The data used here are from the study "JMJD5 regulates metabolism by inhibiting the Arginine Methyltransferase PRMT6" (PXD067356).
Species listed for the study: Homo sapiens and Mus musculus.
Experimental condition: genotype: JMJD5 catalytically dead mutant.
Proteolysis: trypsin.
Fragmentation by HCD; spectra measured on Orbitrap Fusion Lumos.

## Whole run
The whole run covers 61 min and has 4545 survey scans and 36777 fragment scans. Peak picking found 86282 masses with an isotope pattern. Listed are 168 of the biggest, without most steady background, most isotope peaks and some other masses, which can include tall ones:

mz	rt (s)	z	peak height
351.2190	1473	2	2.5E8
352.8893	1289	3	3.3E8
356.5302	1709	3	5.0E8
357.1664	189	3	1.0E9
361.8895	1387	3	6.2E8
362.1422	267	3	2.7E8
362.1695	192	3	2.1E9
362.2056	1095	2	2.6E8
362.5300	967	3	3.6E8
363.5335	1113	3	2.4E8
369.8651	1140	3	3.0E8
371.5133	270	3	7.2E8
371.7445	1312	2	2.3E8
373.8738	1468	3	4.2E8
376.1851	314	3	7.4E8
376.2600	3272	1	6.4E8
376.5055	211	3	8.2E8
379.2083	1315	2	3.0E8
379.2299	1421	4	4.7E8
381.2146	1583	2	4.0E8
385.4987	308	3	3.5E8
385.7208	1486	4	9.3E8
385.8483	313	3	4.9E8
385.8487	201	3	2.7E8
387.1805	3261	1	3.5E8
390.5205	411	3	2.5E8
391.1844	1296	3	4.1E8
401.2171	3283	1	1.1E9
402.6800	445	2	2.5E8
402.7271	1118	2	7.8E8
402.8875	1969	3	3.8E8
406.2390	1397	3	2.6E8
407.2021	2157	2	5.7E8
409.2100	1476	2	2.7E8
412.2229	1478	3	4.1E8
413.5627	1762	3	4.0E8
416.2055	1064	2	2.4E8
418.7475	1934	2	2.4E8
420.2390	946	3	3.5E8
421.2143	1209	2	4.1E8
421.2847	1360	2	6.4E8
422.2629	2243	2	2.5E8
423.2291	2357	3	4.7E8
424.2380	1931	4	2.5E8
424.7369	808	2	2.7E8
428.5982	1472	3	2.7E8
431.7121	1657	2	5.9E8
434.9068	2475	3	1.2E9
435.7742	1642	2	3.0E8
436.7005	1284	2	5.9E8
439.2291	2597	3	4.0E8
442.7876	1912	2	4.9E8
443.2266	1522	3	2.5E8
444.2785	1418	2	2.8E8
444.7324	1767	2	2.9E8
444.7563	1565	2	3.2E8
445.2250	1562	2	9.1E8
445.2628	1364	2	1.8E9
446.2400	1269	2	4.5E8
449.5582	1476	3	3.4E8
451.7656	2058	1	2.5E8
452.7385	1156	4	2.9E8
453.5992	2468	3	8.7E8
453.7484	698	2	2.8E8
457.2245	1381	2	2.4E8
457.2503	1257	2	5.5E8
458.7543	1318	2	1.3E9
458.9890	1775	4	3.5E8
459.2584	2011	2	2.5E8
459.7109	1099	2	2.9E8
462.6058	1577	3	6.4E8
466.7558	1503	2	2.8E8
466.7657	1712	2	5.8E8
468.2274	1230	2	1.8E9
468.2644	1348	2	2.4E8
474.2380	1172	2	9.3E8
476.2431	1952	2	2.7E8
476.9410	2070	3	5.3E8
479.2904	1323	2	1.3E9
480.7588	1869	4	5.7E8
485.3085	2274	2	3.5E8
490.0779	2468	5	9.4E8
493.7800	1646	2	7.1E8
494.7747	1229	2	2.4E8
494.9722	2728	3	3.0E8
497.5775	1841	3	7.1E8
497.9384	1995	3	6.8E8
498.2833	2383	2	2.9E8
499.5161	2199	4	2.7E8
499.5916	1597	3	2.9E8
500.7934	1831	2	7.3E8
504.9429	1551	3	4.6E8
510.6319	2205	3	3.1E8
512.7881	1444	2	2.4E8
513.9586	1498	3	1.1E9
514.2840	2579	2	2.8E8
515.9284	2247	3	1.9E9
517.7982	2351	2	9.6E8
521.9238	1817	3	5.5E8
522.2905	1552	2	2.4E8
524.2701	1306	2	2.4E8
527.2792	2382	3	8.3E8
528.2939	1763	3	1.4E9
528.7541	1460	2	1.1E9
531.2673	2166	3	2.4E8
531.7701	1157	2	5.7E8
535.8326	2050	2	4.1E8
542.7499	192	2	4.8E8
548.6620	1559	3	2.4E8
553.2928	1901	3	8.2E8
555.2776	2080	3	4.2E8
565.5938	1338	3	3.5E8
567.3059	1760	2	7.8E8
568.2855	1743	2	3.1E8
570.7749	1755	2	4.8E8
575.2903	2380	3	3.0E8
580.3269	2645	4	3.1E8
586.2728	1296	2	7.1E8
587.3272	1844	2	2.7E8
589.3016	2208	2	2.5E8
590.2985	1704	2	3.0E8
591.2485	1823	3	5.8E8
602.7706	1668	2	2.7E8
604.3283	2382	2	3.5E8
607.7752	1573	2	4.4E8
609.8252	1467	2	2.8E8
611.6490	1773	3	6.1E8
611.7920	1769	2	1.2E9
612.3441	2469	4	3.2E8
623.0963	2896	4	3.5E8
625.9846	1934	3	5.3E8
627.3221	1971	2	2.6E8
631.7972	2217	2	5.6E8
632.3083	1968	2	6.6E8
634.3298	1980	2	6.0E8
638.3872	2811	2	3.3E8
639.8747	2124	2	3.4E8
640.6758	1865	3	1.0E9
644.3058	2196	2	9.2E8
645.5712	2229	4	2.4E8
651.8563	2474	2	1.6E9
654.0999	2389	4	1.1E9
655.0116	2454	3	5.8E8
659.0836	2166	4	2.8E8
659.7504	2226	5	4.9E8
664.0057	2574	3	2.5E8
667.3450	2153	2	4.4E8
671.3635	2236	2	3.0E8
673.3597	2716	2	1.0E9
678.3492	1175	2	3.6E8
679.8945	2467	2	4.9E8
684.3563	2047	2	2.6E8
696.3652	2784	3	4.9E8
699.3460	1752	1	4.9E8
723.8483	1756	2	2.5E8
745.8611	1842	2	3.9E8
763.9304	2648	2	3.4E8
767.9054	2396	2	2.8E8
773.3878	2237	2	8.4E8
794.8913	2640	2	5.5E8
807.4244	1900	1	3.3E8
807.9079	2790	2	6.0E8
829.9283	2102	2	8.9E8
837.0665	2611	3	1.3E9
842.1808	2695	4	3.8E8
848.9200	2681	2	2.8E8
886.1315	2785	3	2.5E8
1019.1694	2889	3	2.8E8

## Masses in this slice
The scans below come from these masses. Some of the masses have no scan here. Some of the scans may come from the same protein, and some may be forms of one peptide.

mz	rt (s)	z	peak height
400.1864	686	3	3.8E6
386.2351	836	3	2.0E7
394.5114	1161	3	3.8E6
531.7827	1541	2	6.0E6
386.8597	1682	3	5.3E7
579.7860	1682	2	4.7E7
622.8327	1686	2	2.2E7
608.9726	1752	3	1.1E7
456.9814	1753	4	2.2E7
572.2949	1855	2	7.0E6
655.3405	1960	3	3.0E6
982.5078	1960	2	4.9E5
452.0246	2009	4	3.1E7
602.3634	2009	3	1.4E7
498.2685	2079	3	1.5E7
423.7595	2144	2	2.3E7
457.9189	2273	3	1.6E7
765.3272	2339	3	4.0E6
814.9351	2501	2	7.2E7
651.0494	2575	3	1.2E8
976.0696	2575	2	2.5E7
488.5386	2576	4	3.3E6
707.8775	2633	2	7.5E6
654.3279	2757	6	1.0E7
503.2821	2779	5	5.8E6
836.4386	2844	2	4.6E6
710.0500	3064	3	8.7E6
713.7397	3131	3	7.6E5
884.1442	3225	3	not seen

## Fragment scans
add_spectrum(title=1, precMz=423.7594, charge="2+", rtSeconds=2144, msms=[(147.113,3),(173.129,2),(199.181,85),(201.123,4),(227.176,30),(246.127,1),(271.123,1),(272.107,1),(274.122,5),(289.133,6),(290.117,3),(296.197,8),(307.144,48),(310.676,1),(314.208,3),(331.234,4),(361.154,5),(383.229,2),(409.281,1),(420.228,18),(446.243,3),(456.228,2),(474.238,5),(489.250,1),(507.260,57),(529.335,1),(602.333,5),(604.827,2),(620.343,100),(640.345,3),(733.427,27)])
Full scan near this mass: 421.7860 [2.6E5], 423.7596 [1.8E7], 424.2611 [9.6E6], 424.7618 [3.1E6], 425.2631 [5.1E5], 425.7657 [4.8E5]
Shortlist:
1. LLISLC[+57.0215]K: strong, 85%
2. LIISLC[+57.0215]K: very weak, 15%
Leucine and isoleucine cannot be told apart here.
From: E3 SUMO-protein ligase ZNF451 (ZNF451, Q9Y4E5) (or a close relative)
Assignments (first sequence): 147.113 y1+, 173.129 int. IS-CO, 199.181 a2+, 201.123 int. IS, 227.176 b2+, 246.127 int. LC[+57.0215]-CO, 274.122 int. LC[+57.0215], 289.133 y2-H2O+, 290.117 y2-NH3+, 296.197 int. LIS-H2O, 307.144 y2+, 310.676 y5++, 314.208 int. LIS, 361.154 int. SLC[+57.0215], 409.281 b4-H2O+, 420.228 y3+, 474.238 int. ISLC[+57.0215], 489.250 y4-H2O+, 507.260 y4+, 602.333 y5-H2O+, 620.343 y5+, 733.427 y6+

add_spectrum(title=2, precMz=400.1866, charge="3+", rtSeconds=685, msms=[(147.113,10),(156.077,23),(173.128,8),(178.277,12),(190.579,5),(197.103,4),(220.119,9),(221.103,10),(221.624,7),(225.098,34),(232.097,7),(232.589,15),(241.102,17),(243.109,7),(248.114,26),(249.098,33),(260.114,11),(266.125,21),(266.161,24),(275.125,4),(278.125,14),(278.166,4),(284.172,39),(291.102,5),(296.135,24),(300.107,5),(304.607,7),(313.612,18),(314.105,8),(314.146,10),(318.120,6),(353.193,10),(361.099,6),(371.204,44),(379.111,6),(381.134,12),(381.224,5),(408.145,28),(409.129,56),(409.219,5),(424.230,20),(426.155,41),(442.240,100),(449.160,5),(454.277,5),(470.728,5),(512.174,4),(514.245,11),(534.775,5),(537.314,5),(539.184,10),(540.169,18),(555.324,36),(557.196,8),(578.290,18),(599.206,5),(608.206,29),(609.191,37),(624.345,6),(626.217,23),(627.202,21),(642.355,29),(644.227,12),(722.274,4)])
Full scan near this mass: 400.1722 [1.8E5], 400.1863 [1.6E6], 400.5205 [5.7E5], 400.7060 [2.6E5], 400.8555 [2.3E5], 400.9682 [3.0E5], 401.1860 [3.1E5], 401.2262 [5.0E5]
Shortlist:
1. QHC[+57.0215]MSLASHK: very strong, 99%
From: E3 SUMO-protein ligase ZNF451 (ZNF451, Q9Y4E5)
Assignments: 147.113 y1+, 197.103 int. SH-CO, 221.624 y4++, 225.098 int. SH, 248.114 b2-H2O+, 249.098 b2-NH3+, 266.125 b2+, 266.161 y2-H2O+, 278.125 int. ASH-H2O, 278.166 y5++, 284.172 y2+, 296.135 int. ASH, 313.612 b5-H2O++, 314.105 b5-NH3++, 353.193 y3-H2O+, 361.099 int. C[+57.0215]MS-H2O, 371.204 y3+, 379.111 int. C[+57.0215]MS, 408.145 b3-H2O+, 409.129 b3-NH3+, 409.219 int. LASH, 424.230 y4-H2O+, 426.155 b3+, 442.240 y4+, 537.314 y5-H2O+, 539.184 b4-H2O+, 540.169 b4-NH3+, 555.324 y5+, 557.196 b4+, 624.345 y6-H2O+, 626.217 b5-H2O+, 627.202 b5-NH3+, 642.355 y6+, 644.227 b5+

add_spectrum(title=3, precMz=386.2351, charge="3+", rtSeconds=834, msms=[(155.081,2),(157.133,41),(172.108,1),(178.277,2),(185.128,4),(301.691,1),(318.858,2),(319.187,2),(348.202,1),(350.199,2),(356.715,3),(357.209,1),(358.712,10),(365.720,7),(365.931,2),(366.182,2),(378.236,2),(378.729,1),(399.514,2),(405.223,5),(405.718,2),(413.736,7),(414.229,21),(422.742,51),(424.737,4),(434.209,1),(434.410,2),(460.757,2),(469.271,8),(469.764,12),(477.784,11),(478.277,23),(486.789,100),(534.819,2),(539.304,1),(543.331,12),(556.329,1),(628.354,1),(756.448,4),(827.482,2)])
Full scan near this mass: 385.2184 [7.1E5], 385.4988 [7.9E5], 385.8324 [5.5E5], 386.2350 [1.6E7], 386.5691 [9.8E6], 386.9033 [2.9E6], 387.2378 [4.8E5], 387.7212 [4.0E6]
Shortlist:
1. AIQASIRRNK: weak, 60%
From: RalBP1-associated Eps domain-containing protein 1 (REPS1, Q96D71), if the peptide is right
Assignments: 157.133 a2+, 185.128 b2+, 378.236 y6-H2O++, 378.729 y6-NH3++, 477.784 y8-H2O++, 478.277 y8-NH3++, 486.789 y8++, 534.819 y9-NH3++, 543.331 y9++, 556.329 y4-NH3+, 756.448 y6-NH3+, 827.482 y7-NH3+

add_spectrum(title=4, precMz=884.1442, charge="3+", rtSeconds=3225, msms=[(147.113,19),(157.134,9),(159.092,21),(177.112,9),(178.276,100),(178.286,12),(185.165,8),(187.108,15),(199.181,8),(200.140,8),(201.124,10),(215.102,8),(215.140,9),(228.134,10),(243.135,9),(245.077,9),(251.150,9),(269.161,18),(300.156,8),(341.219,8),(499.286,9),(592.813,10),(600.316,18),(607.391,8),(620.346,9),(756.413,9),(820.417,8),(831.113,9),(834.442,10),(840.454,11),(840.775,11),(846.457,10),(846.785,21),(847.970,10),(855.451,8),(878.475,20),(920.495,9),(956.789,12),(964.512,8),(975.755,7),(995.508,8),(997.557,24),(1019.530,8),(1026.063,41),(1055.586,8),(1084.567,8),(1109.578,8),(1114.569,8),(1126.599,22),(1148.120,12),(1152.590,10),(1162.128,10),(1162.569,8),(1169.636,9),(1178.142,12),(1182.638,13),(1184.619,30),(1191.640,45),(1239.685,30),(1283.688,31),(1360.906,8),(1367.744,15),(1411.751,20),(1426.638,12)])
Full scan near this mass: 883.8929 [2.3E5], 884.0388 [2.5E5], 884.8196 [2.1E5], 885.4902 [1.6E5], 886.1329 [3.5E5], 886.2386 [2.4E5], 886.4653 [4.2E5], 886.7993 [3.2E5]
Shortlist:
1. DVLEERISLEVQLEQLRPFSHL: very strong, 99%
From: RalBP1-associated Eps domain-containing protein 1 (REPS1, Q96D71)
Assignments: 187.108 a2+, 200.140 int. VQ-CO, 201.124 int. IS, 215.102 b2+, 215.140 int. LE-CO, 228.134 int. VQ, 243.135 int. LE, 251.150 y2-H2O+, 269.161 y2+, 341.219 int. VQL, 499.286 y8++, 592.813 b10++, 600.316 y5+, 620.346 y10++, 756.413 y6+, 846.457 y14-NH3++, 855.451 b7+, 878.475 parent-NH3+++, 997.557 y8+, 1026.063 b17++, 1055.586 b9+, 1109.578 y9-NH3+, 1126.599 y9+, 1148.120 b19++, 1162.128 y19++, 1182.638 b20-H2O++, 1184.619 b10+, 1191.640 b20++, 1239.685 y10+, 1283.688 b11+, 1367.744 y11+, 1411.751 b12+

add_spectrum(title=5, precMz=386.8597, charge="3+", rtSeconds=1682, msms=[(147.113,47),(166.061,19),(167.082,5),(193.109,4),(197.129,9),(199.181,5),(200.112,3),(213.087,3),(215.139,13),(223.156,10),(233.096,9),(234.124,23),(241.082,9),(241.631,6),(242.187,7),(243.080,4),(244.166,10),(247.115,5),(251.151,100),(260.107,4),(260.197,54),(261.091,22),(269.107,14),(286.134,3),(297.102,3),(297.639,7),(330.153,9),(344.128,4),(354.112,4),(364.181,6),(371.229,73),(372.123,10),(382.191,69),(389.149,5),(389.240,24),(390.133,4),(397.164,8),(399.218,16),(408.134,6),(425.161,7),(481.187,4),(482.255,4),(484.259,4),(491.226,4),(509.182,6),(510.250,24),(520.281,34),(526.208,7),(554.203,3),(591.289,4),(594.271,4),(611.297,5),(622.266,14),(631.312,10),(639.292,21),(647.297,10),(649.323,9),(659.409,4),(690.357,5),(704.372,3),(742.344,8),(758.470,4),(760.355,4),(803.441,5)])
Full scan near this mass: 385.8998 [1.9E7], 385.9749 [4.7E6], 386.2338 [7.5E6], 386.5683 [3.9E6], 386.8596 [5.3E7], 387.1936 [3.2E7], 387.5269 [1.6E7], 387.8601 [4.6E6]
Shortlist:
1. IHMQEMELK: very strong, 99%
From: RalBP1-associated Eps domain-containing protein 1 (REPS1, Q96D71)
Assignments: 147.113 y1+, 223.156 a2+, 233.096 int. EM-CO, 242.187 y2-H2O+, 243.080 int. EM-H2O, 247.115 b4-NH3++, 251.151 b2+, 260.107 int. MQ, 260.197 y2+, 261.091 int. EM, 269.107 int. HM, 364.181 b3-H2O+, 371.229 y3-H2O+, 372.123 int. EME-H2O, 382.191 b3+, 389.149 int. MQE, 389.240 y3+, 390.133 int. EME, 397.164 int. HMQ, 482.255 a4+, 510.250 b4+, 520.281 y4+, 526.208 int. HMQE, 611.297 a5+, 622.266 b5-NH3+, 631.312 y5-H2O+, 639.292 b5+, 649.323 y5+, 760.355 y6-NH3+

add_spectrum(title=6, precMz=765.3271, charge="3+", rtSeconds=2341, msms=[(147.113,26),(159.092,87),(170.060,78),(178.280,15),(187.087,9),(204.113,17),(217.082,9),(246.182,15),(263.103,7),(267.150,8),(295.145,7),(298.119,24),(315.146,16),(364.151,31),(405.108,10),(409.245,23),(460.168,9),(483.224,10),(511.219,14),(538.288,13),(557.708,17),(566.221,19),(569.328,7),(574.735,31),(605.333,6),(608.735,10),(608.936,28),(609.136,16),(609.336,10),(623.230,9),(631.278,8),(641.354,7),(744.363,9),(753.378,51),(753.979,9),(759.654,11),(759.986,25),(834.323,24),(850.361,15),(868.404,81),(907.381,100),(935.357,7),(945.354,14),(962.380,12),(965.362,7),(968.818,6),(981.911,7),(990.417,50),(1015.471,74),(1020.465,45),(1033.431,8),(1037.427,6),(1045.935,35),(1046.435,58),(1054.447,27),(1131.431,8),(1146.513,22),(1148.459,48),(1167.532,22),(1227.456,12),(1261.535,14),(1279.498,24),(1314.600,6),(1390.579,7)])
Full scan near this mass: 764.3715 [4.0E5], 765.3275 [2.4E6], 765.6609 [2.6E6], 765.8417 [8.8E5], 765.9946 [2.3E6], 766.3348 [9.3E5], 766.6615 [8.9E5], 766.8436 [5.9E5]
Shortlist:
1. WQC[+57.0215]RIC[+57.0215]EDMFDSQEYVK: very strong, 99%
From: E3 SUMO-protein ligase ZNF451 (ZNF451, Q9Y4E5)
Assignments: 147.113 y1+, 159.092 immonium W, 246.182 y2+, 263.103 int. FD, 298.119 b2-NH3+, 315.146 b2+, 405.108 int. C[+57.0215]ED, 409.245 y3+, 460.168 int. DSQE, 538.288 y4+, 566.221 b8-NH3++, 574.735 b8++, 631.278 b4+, 744.363 b5+, 753.378 y6+, 759.654 parent-NH3+++, 759.986 parent-NH3+++ iso1, 868.404 y7+, 981.911 y15-NH3++, 990.417 y15++, 1015.471 y8+, 1033.431 b7+, 1045.935 y16-NH3++, 1046.435 y16-NH3++ iso1, 1054.447 y16++, 1131.431 b8-NH3+, 1146.513 y9+, 1148.459 b8+, 1261.535 y10+, 1279.498 b9+, 1390.579 y11+

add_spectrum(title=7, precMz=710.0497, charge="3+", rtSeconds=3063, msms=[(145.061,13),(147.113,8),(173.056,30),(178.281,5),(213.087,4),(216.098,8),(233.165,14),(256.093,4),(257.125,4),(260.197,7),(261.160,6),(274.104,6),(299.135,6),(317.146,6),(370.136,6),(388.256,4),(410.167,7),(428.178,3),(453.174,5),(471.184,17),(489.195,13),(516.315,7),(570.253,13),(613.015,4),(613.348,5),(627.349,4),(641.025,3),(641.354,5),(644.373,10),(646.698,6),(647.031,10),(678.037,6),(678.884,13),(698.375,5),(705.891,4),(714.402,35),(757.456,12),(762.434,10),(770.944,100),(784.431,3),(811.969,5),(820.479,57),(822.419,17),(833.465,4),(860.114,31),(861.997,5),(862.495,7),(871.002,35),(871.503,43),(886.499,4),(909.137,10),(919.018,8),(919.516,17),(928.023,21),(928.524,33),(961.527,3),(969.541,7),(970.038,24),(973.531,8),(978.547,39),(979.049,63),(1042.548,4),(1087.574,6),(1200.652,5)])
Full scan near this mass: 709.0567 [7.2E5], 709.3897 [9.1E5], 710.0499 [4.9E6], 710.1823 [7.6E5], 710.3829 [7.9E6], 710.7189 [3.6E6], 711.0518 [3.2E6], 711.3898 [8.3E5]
Shortlist:
1. [+43.0058]-ETNTVLARLNSELQQQLK: strong, 90%
From: RalBP1-associated Eps domain-containing protein 1 (REPS1, Q96D71)
Assignments: 145.061 a1+, 147.113 y1+, 173.056 b1+, 216.098 int. TN, 256.093 b2-H2O+, 257.125 int. QQ, 260.197 y2+, 274.104 b2+, 299.135 int. TNT-H2O, 317.146 int. TNT, 370.136 b3-H2O+, 388.256 y3+, 471.184 b4-H2O+, 489.195 b4+, 516.315 y4+, 570.253 b5-H2O+, 627.349 y5-NH3+, 644.373 y5+, 678.884 y11++, 705.891 y12-NH3++, 714.402 y12++, 757.456 y6+, 762.434 y13-NH3++, 770.944 y13++, 811.969 y14-NH3++, 820.479 y14++, 861.997 y15-H2O++, 862.495 y15-NH3++, 871.002 y15++, 871.503 y15++ iso1, 886.499 y7+, 919.018 y16-H2O++, 919.516 y16-NH3++, 928.023 y16++, 928.524 y16++ iso1, 969.541 y17-H2O++, 970.038 y17-NH3++, 973.531 y8+, 978.547 y17++, 979.049 y17++ iso1, 1087.574 y9+, 1200.652 y10+

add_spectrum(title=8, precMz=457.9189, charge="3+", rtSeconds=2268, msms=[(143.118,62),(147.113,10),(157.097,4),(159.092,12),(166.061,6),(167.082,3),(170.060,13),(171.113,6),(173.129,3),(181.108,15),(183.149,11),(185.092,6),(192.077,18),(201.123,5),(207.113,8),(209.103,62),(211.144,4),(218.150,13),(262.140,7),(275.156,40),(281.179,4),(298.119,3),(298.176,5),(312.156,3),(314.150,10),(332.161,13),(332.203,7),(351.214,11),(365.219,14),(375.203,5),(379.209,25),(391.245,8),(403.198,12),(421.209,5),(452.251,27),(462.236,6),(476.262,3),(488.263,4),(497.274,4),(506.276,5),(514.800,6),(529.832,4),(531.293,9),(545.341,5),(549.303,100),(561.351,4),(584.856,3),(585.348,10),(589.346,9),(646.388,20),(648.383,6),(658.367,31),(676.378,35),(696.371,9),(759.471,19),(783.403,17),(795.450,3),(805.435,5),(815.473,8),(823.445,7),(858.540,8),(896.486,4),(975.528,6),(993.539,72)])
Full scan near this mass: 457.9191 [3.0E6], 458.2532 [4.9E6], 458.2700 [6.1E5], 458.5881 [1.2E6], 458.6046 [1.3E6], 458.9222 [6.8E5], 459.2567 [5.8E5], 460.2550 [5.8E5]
Shortlist:
1. GIAHPISFPSFAK: very strong, 99%
From: E3 SUMO-protein ligase ZNF451 (ZNF451, Q9Y4E5)
Assignments: 143.118 a2+, 147.113 y1+, 157.097 int. PS-CO, 167.082 int. PS-H2O, 171.113 b2+, 181.108 int. AH-CO, 183.149 int. PI-CO, 185.092 int. PS, 201.123 y2-NH3+, 209.103 int. AH, 211.144 int. PI, 218.150 y2+, 275.156 y5++, 298.176 int. PIS, 314.150 int. SFP-H2O, 332.161 int. SFP, 351.214 a4+, 365.219 y3+, 379.209 b4+, 403.198 int. PSFA, 452.251 y4+, 476.262 b5+, 497.274 y9++, 531.293 y5-H2O+, 549.303 y5+, 561.351 a6+, 589.346 b6+, 648.383 a7+, 658.367 b7-H2O+, 676.378 b7+, 696.371 y6+, 783.403 y7+, 795.450 a8+, 805.435 b8-H2O+, 823.445 b8+, 896.486 y8+, 975.528 y9-H2O+, 993.539 y9+
Likely also present: WQSLVLTIREK, charge 3, m/z 458.27; its peaks: 545.341 y4+, 646.388 y5+, 759.471 y6+, 858.540 y7+

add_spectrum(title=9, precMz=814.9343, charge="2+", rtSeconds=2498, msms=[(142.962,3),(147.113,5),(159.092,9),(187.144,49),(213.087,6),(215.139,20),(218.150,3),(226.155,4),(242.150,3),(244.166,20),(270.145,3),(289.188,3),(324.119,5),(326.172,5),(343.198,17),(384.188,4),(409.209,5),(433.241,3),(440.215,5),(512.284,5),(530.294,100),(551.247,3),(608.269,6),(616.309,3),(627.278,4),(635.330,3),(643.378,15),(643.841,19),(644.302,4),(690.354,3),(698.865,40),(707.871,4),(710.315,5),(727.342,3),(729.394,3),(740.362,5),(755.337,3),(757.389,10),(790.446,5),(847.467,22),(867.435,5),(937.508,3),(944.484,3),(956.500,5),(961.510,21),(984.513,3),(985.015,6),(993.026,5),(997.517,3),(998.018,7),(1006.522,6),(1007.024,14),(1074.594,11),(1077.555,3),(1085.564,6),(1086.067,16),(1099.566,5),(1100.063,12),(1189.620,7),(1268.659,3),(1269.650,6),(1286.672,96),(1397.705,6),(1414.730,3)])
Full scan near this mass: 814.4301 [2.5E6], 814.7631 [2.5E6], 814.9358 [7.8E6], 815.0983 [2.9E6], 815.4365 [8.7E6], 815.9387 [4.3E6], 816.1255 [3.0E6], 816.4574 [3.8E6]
Shortlist:
1. TIQPDLNGFIPGSAAK: very strong, 99%
From: RalBP1-associated Eps domain-containing protein 1 (REPS1, Q96D71)
Assignments: 147.113 y1+, 187.144 a2+, 213.087 int. PD, 215.139 b2+, 218.150 y2+, 242.150 int. IQ, 289.188 y3+, 326.172 b3-NH3+, 343.198 b3+, 384.188 int. PGSAA, 433.241 y5+, 440.215 int. PDLN, 512.284 y6-H2O+, 530.294 y6+, 635.330 y13-NH3++, 643.378 y7+, 643.841 y13++, 644.302 int. PDLNGF, 698.865 y14-H2O++, 707.871 y14++, 790.446 y8+, 847.467 y9+, 944.484 y10-NH3+, 961.510 y10+, 1074.594 y11+, 1189.620 y12+, 1268.659 y13-H2O+, 1269.650 y13-NH3+, 1286.672 y13+, 1397.705 y14-NH3+, 1414.730 y14+

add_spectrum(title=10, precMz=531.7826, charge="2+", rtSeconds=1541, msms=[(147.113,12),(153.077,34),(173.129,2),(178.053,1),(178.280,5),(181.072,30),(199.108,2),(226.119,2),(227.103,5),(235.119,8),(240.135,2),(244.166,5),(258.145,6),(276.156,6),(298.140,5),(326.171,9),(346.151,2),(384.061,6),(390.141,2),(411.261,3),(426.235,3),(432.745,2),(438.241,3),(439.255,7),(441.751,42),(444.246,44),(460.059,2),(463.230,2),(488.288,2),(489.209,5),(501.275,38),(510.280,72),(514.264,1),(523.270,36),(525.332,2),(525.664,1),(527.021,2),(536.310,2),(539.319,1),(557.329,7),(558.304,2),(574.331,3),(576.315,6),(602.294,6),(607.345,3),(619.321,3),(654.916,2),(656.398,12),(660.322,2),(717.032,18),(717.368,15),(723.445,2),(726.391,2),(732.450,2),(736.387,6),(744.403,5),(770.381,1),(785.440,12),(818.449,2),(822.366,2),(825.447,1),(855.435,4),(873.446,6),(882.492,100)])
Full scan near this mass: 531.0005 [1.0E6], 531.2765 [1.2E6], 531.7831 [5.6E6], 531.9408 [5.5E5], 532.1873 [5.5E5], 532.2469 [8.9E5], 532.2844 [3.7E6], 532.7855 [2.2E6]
Shortlist:
1. [+43.0058]-HPEVLPAEK: strong, 90%
From: RalBP1-associated Eps domain-containing protein 1 (REPS1, Q96D71)
Assignments: 147.113 y1+, 153.077 a1+, 181.072 b1+, 199.108 int. PE-CO, 227.103 int. PE, 258.145 y2-H2O+, 276.156 y2+, 298.140 int. PAE, 326.171 int. PEV, 426.235 y4-H2O+, 432.745 y8-H2O++, 439.255 int. PEVL, 441.751 y8++, 444.246 y4+, 523.270 parent-NH3++, 536.310 int. PEVLP, 539.319 y5-H2O+, 557.329 y5+, 607.345 int. PEVLPA, 619.321 b5+, 656.398 y6+, 785.440 y7+, 882.492 y8+

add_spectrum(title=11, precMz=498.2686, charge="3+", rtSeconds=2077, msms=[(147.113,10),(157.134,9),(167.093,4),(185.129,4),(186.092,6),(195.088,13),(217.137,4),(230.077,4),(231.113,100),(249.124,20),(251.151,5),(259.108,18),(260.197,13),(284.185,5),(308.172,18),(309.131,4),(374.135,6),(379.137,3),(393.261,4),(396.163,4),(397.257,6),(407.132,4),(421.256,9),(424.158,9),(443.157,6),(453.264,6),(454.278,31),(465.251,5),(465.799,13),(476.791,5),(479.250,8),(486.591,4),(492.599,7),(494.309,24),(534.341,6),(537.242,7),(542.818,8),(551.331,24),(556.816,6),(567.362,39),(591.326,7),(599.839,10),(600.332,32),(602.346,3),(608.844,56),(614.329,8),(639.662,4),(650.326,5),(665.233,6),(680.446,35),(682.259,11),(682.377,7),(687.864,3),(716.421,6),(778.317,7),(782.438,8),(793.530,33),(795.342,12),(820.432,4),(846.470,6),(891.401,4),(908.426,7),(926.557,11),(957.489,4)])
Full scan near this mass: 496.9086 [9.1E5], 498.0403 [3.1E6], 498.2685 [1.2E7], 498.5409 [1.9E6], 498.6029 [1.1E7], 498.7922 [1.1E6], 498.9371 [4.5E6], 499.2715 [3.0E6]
Shortlist:
1. EFDNGHLLLGHLK: very strong, 99%
From: E3 SUMO-protein ligase ZNF451 (ZNF451, Q9Y4E5)
Assignments: 147.113 y1+, 167.093 int. GH-CO, 195.088 int. GH, 230.077 int. DN, 249.124 a2+, 251.151 int. HL, 259.108 b2-H2O+, 260.197 y2+, 284.185 y5++, 308.172 int. GHL, 309.131 int. NGH, 374.135 b3-H2O+, 397.257 y3+, 421.256 int. GHLL, 424.158 int. DNGH, 454.278 y4+, 465.799 y8++, 492.599 parent-NH3+++, 494.309 y9++, 542.818 y10-NH3++, 551.331 y10++, 567.362 y5+, 599.839 y11-H2O++, 600.332 y11-NH3++, 608.844 y11++, 680.446 y6+, 682.259 b6-H2O+, 682.377 y12++, 793.530 y7+, 795.342 b7-H2O+, 908.426 b8-H2O+

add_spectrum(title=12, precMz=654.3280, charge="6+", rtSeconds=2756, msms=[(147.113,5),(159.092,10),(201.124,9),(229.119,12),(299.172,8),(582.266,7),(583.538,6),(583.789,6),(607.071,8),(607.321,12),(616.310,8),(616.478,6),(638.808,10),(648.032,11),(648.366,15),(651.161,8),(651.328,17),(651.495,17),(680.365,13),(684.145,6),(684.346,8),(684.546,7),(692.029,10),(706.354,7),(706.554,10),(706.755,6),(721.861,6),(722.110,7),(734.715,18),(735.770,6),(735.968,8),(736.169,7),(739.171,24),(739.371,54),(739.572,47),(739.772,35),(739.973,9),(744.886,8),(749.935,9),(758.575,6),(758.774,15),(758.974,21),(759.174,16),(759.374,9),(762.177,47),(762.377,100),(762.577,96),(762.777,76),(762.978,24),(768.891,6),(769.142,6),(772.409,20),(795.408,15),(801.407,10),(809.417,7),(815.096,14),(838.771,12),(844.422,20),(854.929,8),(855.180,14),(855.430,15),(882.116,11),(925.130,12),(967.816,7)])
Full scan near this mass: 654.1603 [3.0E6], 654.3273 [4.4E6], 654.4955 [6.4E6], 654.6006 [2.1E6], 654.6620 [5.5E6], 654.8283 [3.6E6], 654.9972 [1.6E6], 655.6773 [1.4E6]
Shortlist:
1. IDFQHAHGLQELEFIRGHSDTEAARLC[+57.0215]VDQWLK picked at isotope +1: strong, 90%
From: E3 SUMO-protein ligase ZNF451 (ZNF451, Q9Y4E5)
Assignments: 147.113 y1+, 159.092 immonium W, 201.124 a2+, 229.119 b2+, 299.172 int. GLQ, 638.808 b11++, 651.161 parent-H2O^6, 651.328 parent-NH3^6, 651.495 parent-NH3^6 iso1, 680.365 y11++, 739.371 b19+++, 744.886 y12++, 795.408 y13++, 801.407 y20+++, 844.422 y21+++, 882.116 y22+++, 925.130 y23+++, 967.816 y24+++

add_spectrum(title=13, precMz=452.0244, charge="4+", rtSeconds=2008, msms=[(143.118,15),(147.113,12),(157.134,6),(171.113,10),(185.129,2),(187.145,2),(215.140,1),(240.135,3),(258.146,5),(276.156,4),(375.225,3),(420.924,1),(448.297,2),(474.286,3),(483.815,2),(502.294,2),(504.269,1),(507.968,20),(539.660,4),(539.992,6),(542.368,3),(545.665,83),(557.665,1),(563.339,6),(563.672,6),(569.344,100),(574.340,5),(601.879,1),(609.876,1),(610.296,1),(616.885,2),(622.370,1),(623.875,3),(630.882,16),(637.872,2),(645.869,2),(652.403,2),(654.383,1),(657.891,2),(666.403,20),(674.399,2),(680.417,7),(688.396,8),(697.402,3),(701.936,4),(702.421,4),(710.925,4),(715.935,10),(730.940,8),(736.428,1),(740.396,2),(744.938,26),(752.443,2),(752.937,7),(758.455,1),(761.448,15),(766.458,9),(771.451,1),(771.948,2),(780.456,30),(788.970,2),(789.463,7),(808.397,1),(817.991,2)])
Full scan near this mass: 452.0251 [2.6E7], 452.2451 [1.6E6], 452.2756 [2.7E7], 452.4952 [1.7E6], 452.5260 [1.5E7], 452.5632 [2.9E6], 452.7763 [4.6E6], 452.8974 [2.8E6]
Shortlist:
1. VALTLARLARHVEVEK: very strong, 99%
From: E3 SUMO-protein ligase ZNF451 (ZNF451, Q9Y4E5)
Assignments: 143.118 a2+, 147.113 y1+, 157.134 int. AL-CO, 171.113 b2+, 185.129 int. AL, 187.145 int. LT-CO, 215.140 int. LT, 258.146 y2-H2O+, 276.156 y2+, 375.225 y3+, 474.286 y12+++, 504.269 y4+, 507.968 y13+++, 545.665 y14+++, 569.344 y15+++, 601.879 b11++, 645.869 y11-NH3++, 654.383 y11++, 710.925 y12++, 715.935 b13++, 740.396 y6+, 752.443 y13-H2O++, 752.937 y13-NH3++, 761.448 y13++, 817.991 y14++

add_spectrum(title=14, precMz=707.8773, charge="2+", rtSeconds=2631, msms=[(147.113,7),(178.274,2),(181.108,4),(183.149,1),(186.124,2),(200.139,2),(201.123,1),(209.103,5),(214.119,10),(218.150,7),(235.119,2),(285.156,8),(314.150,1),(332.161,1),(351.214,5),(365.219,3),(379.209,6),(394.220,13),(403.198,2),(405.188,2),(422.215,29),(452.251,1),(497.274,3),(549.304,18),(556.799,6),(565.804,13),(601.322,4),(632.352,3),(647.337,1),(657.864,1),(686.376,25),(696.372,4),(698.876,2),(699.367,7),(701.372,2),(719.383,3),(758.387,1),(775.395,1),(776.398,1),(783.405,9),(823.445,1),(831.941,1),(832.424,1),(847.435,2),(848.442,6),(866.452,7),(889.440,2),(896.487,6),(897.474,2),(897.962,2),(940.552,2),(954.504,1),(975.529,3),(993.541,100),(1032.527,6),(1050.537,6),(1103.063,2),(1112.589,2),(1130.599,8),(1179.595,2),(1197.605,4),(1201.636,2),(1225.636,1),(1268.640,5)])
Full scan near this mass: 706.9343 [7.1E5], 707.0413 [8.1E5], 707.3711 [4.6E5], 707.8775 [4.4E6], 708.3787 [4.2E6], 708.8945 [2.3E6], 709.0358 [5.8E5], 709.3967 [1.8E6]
Against scan 8, the neutral mass is about 43.01 Da heavier. Shared peaks include that scan's y3+, y4+, y5+, y6+, y7+, y8+, y9+ and y9++. Moved by the same mass: that scan's b2+ to 214.119, b4+ to 422.215, b6+ to 632.352, b7+ to 719.383, b8+ to 866.452.
Shortlist:
1. [+43.0058]-GIAHPISFPSFAK: strong, 85%
From: E3 SUMO-protein ligase ZNF451 (ZNF451, Q9Y4E5)
Assignments: 147.113 y1+, 181.108 int. AH-CO, 186.124 a2+, 200.139 y2-H2O+, 201.123 y2-NH3+, 209.103 int. AH, 214.119 b2+, 218.150 y2+, 235.119 int. HP, 285.156 b3+, 314.150 int. SFP-H2O, 332.161 int. SFP, 365.219 y3+, 394.220 a4+, 403.198 int. PSFA, 422.215 b4+, 452.251 y4+, 497.274 y9++, 549.304 y5+, 556.799 y10-H2O++, 565.804 y10++, 601.322 y11++, 632.352 b6+, 657.864 y12++, 696.372 y6+, 698.876 parent-H2O++, 699.367 parent-NH3++, 701.372 b7-H2O+, 719.383 b7+, 783.405 y7+, 848.442 b8-H2O+, 866.452 b8+, 896.487 y8+, 975.529 y9-H2O+, 993.541 y9+, 1032.527 b10-H2O+, 1050.537 b10+, 1112.589 y10-H2O+, 1130.599 y10+, 1179.595 b11-H2O+, 1197.605 b11+, 1201.636 y11+, 1268.640 b12+

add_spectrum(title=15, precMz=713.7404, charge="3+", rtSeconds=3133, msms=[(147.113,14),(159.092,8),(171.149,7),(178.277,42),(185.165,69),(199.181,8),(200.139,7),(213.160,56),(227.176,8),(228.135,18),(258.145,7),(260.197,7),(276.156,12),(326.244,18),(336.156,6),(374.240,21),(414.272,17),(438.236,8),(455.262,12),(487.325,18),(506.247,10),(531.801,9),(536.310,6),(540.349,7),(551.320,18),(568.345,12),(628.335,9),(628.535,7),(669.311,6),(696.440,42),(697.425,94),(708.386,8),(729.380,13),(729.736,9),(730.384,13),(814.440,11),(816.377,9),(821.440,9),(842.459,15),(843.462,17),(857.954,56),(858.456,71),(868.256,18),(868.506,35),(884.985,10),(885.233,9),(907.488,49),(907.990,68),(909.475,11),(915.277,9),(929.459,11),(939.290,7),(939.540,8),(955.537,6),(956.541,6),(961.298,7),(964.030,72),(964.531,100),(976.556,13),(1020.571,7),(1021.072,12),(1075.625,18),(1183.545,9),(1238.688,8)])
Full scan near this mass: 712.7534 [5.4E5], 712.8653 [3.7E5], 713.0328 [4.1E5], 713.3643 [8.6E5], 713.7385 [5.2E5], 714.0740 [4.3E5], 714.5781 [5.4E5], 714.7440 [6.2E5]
Shortlist:
1. VLLVSTLQRSLLFYTEEK: very strong, 99%
From: Tectonin beta-propeller repeat-containing protein 2 (TECPR2, O15040)
Assignments: 147.113 y1+, 185.165 a2+, 213.160 b2+, 258.145 y2-H2O+, 276.156 y2+, 326.244 b3+, 506.247 y4+, 669.311 y5+, 814.440 y13++, 816.377 y6+, 857.954 y14++, 858.456 y14++ iso1, 907.488 y15++, 907.990 y15++ iso1, 929.459 y7+, 964.030 y16++, 964.531 y16++ iso1, 1020.571 y17++, 1021.072 y17++ iso1

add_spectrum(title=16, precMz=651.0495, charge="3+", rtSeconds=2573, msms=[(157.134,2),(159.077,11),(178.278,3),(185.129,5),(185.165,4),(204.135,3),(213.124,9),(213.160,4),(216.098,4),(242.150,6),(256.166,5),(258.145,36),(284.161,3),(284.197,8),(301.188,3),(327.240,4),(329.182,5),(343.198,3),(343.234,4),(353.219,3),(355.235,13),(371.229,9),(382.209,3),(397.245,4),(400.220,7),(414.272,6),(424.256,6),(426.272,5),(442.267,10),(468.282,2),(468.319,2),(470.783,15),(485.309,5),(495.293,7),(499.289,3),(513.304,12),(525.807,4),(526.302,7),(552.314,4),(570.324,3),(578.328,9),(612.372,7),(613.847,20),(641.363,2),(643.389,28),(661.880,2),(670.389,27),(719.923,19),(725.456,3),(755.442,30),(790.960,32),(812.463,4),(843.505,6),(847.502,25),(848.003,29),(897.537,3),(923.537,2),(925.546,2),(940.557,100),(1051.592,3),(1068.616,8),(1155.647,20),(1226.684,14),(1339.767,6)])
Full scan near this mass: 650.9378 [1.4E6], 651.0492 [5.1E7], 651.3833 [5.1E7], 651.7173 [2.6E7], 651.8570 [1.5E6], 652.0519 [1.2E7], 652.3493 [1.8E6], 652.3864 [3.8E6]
Shortlist:
1. TGVLAAVLASQPSIPRSVGK: very strong, 99%
From: RalBP1-associated Eps domain-containing protein 1 (REPS1, Q96D71)
Assignments: 157.134 int. LA-CO, 159.077 b2+, 185.129 int. LA, 185.165 int. VL-CO, 204.135 y2+, 213.160 int. VL, 216.098 int. SQ, 242.150 int. AAV, 256.166 int. LAA, 258.145 b3+, 284.197 int. VLA, 343.234 a4+, 353.219 b4-H2O+, 355.235 int. VLAA, 371.229 b4+, 400.220 int. LASQ, 414.272 a5+, 424.256 b5-H2O+, 442.267 b5+, 470.783 y9++, 485.309 a6+, 495.293 b6-H2O+, 513.304 b6+, 525.807 y10-H2O++, 526.302 y10-NH3++, 578.328 y11++, 612.372 b7+, 613.847 y12++, 643.389 y6+, 661.880 y13-NH3++, 670.389 y13++, 719.923 y14++, 725.456 b8+, 755.442 y15++, 790.960 y16++, 843.505 y8+, 847.502 y17++, 848.003 y17++ iso1, 923.537 y9-NH3+, 925.546 y19++, 940.557 y9+, 1051.592 y10-NH3+, 1068.616 y10+, 1155.647 y11+, 1226.684 y12+, 1339.767 y13+

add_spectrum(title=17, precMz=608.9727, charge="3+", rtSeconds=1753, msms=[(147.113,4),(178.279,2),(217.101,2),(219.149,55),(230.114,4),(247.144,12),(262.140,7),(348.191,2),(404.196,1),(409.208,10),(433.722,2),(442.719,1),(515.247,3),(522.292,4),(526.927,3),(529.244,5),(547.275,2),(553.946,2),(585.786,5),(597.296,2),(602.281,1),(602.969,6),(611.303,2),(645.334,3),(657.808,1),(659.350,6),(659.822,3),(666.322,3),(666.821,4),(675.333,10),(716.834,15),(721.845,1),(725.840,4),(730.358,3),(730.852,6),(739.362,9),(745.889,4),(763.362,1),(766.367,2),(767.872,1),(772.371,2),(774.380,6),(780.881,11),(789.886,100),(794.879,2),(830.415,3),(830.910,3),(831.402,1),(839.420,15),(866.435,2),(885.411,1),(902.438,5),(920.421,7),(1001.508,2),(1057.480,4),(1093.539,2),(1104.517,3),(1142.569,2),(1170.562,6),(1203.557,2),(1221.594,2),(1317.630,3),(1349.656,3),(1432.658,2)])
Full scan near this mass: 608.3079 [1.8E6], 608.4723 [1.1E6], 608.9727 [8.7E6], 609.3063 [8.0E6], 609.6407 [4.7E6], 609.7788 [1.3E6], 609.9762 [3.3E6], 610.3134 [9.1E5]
Shortlist:
1. FVTQQQYRDHLFDK: very strong, 99%
From: E3 SUMO-protein ligase ZNF451 (ZNF451, Q9Y4E5)
Assignments: 147.113 y1+, 219.149 a2+, 230.114 int. TQ, 247.144 b2+, 262.140 y2+, 348.191 b3+, 409.208 y3+, 522.292 y4+, 526.927 y12+++, 547.275 y8++, 602.969 parent-H2O+++, 611.303 y9++, 659.350 y5+, 666.322 y10-H2O++, 666.821 y10-NH3++, 675.333 y10++, 730.358 y11-H2O++, 730.852 y11-NH3++, 739.362 y11++, 774.380 y6+, 780.881 y12-H2O++, 789.886 y12++, 830.415 y13-H2O++, 830.910 y13-H2O++ iso1, 839.420 y13++, 1093.539 y8+, 1221.594 y9+, 1349.656 y10+

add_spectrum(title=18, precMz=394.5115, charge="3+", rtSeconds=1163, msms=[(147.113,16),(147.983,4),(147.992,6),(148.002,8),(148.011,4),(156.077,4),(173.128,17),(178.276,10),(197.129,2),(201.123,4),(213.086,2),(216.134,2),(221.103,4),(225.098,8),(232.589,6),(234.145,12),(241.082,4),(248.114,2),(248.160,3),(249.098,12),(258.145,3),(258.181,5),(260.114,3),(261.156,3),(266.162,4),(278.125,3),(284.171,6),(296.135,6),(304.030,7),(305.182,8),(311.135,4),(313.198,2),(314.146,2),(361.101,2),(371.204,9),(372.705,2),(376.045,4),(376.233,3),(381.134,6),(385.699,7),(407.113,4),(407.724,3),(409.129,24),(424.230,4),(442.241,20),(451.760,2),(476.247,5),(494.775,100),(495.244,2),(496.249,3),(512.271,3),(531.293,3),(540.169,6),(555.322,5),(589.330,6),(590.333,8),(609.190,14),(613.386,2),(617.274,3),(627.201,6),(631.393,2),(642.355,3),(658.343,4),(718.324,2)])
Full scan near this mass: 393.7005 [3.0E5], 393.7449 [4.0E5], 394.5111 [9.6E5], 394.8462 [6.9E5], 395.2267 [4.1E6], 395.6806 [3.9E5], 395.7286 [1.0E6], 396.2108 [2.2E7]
Relative to scan 2, this peptide measures about 17.03 Da lighter. Recurring here: that scan's y1+, y2+, y3+, y4+, y5+ and y6+. Shifted by that mass: scan 2's b2+ to 249.098, b3+ to 409.129, b4+ to 540.169, b5+ to 627.201.
Shortlist:
1. [-17.0265]-QHC[+57.0215]MSLASHK: very strong, 99%
From: E3 SUMO-protein ligase ZNF451 (ZNF451, Q9Y4E5)
Assignments: 147.113 y1+, 221.103 a2+, 249.098 b2+, 266.162 y2-H2O+, 278.125 int. ASH-H2O, 284.171 y2+, 296.135 int. ASH, 371.204 y3+, 381.134 a3+, 409.129 b3+, 424.230 y4-H2O+, 442.241 y4+, 540.169 b4+, 555.322 y5+, 609.190 b5-H2O+, 627.201 b5+, 642.355 y6+

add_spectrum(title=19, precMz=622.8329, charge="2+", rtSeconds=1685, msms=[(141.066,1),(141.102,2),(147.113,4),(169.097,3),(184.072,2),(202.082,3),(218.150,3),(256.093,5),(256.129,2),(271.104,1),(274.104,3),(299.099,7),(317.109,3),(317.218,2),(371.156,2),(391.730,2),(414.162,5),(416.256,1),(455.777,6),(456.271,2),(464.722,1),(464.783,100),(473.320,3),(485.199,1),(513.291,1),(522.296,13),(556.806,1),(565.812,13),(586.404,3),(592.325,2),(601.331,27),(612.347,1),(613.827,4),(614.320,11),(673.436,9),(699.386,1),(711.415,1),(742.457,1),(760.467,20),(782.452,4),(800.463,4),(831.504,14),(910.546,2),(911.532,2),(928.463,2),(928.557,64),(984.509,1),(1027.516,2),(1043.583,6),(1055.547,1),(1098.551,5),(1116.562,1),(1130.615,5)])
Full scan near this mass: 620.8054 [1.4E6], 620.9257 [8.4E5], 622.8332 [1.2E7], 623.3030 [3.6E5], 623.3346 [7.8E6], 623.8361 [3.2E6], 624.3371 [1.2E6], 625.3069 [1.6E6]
Shortlist:
1. [+43.0058]-ASDPASSLRVAK: strong, 85%
From: RalBP1-associated Eps domain-containing protein 1 (REPS1, Q96D71)
Assignments: 141.102 int. PA-CO, 147.113 y1+, 169.097 int. PA, 184.072 b2-H2O+, 202.082 b2+, 218.150 y2+, 256.129 int. PAS, 299.099 b3-H2O+, 317.109 b3+, 317.218 y3+, 371.156 int. SDPA, 414.162 b4+, 416.256 y8++, 455.777 y9-H2O++, 456.271 y9-NH3++, 464.783 y9++, 473.320 y4+, 485.199 b5+, 513.291 y10-H2O++, 522.296 y10++, 556.806 y11-H2O++, 565.812 y11++, 586.404 y5+, 612.347 int. PASSLR, 613.827 parent-H2O++, 614.320 parent-NH3++, 673.436 y6+, 742.457 y7-H2O+, 760.467 y7+, 831.504 y8+, 910.546 y9-H2O+, 911.532 y9-NH3+, 928.557 y9+, 1027.516 b10+, 1043.583 y10+, 1098.551 b11+, 1130.615 y11+

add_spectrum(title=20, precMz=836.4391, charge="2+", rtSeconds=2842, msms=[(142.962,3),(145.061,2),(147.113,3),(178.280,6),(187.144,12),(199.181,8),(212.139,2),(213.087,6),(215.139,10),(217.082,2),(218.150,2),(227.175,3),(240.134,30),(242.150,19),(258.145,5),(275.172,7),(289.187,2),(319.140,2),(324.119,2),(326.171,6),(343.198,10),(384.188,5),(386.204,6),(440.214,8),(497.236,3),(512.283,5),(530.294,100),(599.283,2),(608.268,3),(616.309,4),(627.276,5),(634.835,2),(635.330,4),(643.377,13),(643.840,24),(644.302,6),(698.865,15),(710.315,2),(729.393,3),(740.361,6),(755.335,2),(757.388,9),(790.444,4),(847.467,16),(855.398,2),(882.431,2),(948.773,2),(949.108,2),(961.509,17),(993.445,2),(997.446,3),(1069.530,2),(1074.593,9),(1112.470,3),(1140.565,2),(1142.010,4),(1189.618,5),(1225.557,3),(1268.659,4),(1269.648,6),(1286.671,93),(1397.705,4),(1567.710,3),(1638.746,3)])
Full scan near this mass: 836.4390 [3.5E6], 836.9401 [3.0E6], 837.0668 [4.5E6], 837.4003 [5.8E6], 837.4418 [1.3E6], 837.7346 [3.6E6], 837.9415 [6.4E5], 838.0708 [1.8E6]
Against scan 9, the neutral mass is about 43.01 Da heavier. Recurring here: scan 9's y7+, y8+, y9+, y10+, y11+, y12+, y13+ and y13++. Shifted by that mass: that scan's b2+ to 258.145, b3+ to 386.204.
Shortlist:
1. [+43.0058]-TIQPDLNGFIPGSAAK: strong, 90%
From: RalBP1-associated Eps domain-containing protein 1 (REPS1, Q96D71)
Assignments: 145.061 b1+, 147.113 y1+, 213.087 int. PD, 218.150 y2+, 240.134 b2-H2O+, 242.150 int. IQ, 258.145 b2+, 289.187 y3+, 319.140 int. NGF, 326.171 int. PDL, 384.188 int. PGSAA, 386.204 b3+, 440.214 int. PDLN, 497.236 int. PDLNG, 512.283 y6-H2O+, 530.294 y6+, 634.835 y13-H2O++, 635.330 y13-NH3++, 643.377 y7+, 643.840 y13++, 644.302 int. PDLNGF, 698.865 y14-H2O++, 790.444 y8+, 847.467 y9+, 882.431 b8+, 961.509 y10+, 1074.593 y11+, 1189.618 y12+, 1268.659 y13-H2O+, 1269.648 y13-NH3+, 1286.671 y13+, 1397.705 y14-NH3+

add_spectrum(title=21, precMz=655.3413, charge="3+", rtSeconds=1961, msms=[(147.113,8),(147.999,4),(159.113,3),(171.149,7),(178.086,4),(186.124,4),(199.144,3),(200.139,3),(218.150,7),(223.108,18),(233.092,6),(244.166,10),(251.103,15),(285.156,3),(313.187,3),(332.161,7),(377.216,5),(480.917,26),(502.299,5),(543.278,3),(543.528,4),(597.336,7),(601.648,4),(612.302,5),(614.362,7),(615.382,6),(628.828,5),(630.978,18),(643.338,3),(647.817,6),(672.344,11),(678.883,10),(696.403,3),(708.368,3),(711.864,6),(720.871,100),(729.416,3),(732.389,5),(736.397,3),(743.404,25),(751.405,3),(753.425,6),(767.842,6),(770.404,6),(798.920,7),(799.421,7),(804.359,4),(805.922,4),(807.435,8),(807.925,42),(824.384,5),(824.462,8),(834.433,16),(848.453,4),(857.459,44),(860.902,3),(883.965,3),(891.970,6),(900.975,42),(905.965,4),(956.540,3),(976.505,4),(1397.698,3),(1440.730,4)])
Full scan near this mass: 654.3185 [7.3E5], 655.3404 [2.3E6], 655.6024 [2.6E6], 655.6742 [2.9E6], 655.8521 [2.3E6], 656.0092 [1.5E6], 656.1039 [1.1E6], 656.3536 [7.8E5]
Shortlist:
1. YSVEEEQRAGTVIANVAK: very strong, 99%
From: Protocadherin-19 (PCDH19, Q8TAB3)
Assignments: 147.113 y1+, 159.113 y3++, 200.139 y2-H2O+, 218.150 y2+, 223.108 a2+, 233.092 b2-H2O+, 251.103 b2+, 285.156 int. ANV, 332.161 b3-H2O+, 502.299 y5+, 614.362 y12++, 615.382 y6+, 678.883 y13++, 743.404 y14++, 798.920 y15-H2O++, 799.421 y15-H2O++ iso1, 807.925 y15++, 848.453 y16-H2O++, 857.459 y16++, 891.970 y17-H2O++, 900.975 y17++

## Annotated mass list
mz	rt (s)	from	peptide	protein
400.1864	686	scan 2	QHC[+57.0215]MSLASHK	ZNF451
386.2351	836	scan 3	AIQASIRRNK (uncertain)	REPS1, if the peptide is right
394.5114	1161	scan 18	[-17.0265]-QHC[+57.0215]MSLASHK	ZNF451
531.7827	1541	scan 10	[+43.0058]-HPEVLPAEK	REPS1
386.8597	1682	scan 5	IHMQEMELK	REPS1
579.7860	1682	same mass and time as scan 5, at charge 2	IHMQEMELK	REPS1
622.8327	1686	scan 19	[+43.0058]-ASDPASSLRVAK	REPS1
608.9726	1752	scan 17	FVTQQQYRDHLFDK	ZNF451
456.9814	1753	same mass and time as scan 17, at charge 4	FVTQQQYRDHLFDK	ZNF451
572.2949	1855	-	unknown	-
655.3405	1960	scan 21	YSVEEEQRAGTVIANVAK	PCDH19
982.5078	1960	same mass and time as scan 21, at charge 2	YSVEEEQRAGTVIANVAK	PCDH19
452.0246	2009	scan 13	VALTLARLARHVEVEK	ZNF451
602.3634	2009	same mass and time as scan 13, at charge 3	VALTLARLARHVEVEK	ZNF451
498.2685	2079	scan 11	EFDNGHLLLGHLK	ZNF451
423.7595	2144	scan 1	LLISLC[+57.0215]K	ZNF451 (or a close relative)
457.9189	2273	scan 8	GIAHPISFPSFAK	ZNF451
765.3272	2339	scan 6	WQC[+57.0215]RIC[+57.0215]EDMFDSQEYVK	ZNF451
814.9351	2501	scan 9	TIQPDLNGFIPGSAAK	REPS1
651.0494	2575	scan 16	TGVLAAVLASQPSIPRSVGK	REPS1
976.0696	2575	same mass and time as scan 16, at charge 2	TGVLAAVLASQPSIPRSVGK	REPS1
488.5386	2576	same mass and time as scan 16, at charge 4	TGVLAAVLASQPSIPRSVGK	REPS1
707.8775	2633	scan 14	[+43.0058]-GIAHPISFPSFAK	ZNF451
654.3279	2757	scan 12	IDFQHAHGLQELEFIRGHSDTEAARLC[+57.0215]VDQWLK picked at isotope +1	ZNF451
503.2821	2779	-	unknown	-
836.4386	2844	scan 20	[+43.0058]-TIQPDLNGFIPGSAAK	REPS1
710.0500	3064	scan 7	[+43.0058]-ETNTVLARLNSELQQQLK	REPS1
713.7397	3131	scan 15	VLLVSTLQRSLLFYTEEK	TECPR2
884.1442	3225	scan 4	DVLEERISLEVQLEQLRPFSHL	REPS1

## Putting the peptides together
- Scans 1, 2, 6, 8, 11, 12, 13, 14, 17 and 18: 8 peptides of E3 SUMO-protein ligase ZNF451 (ZNF451, Q9Y4E5). These scans cover residues 78-93, 107-139, 179-191, 221-234, 289-301, 303-309 and 606-632 of its 1061 residues. 1 of the peptides could also come from a close relative.
- Scans 4, 5, 7, 9, 10, 16, 19 and 20: 7 peptides of RalBP1-associated Eps domain-containing protein 1 (REPS1, Q96D71). These scans cover residues 295-310, 463-471, 652-672, 724-743 and 757-796 of its 796 residues. Scan 3 may belong here too.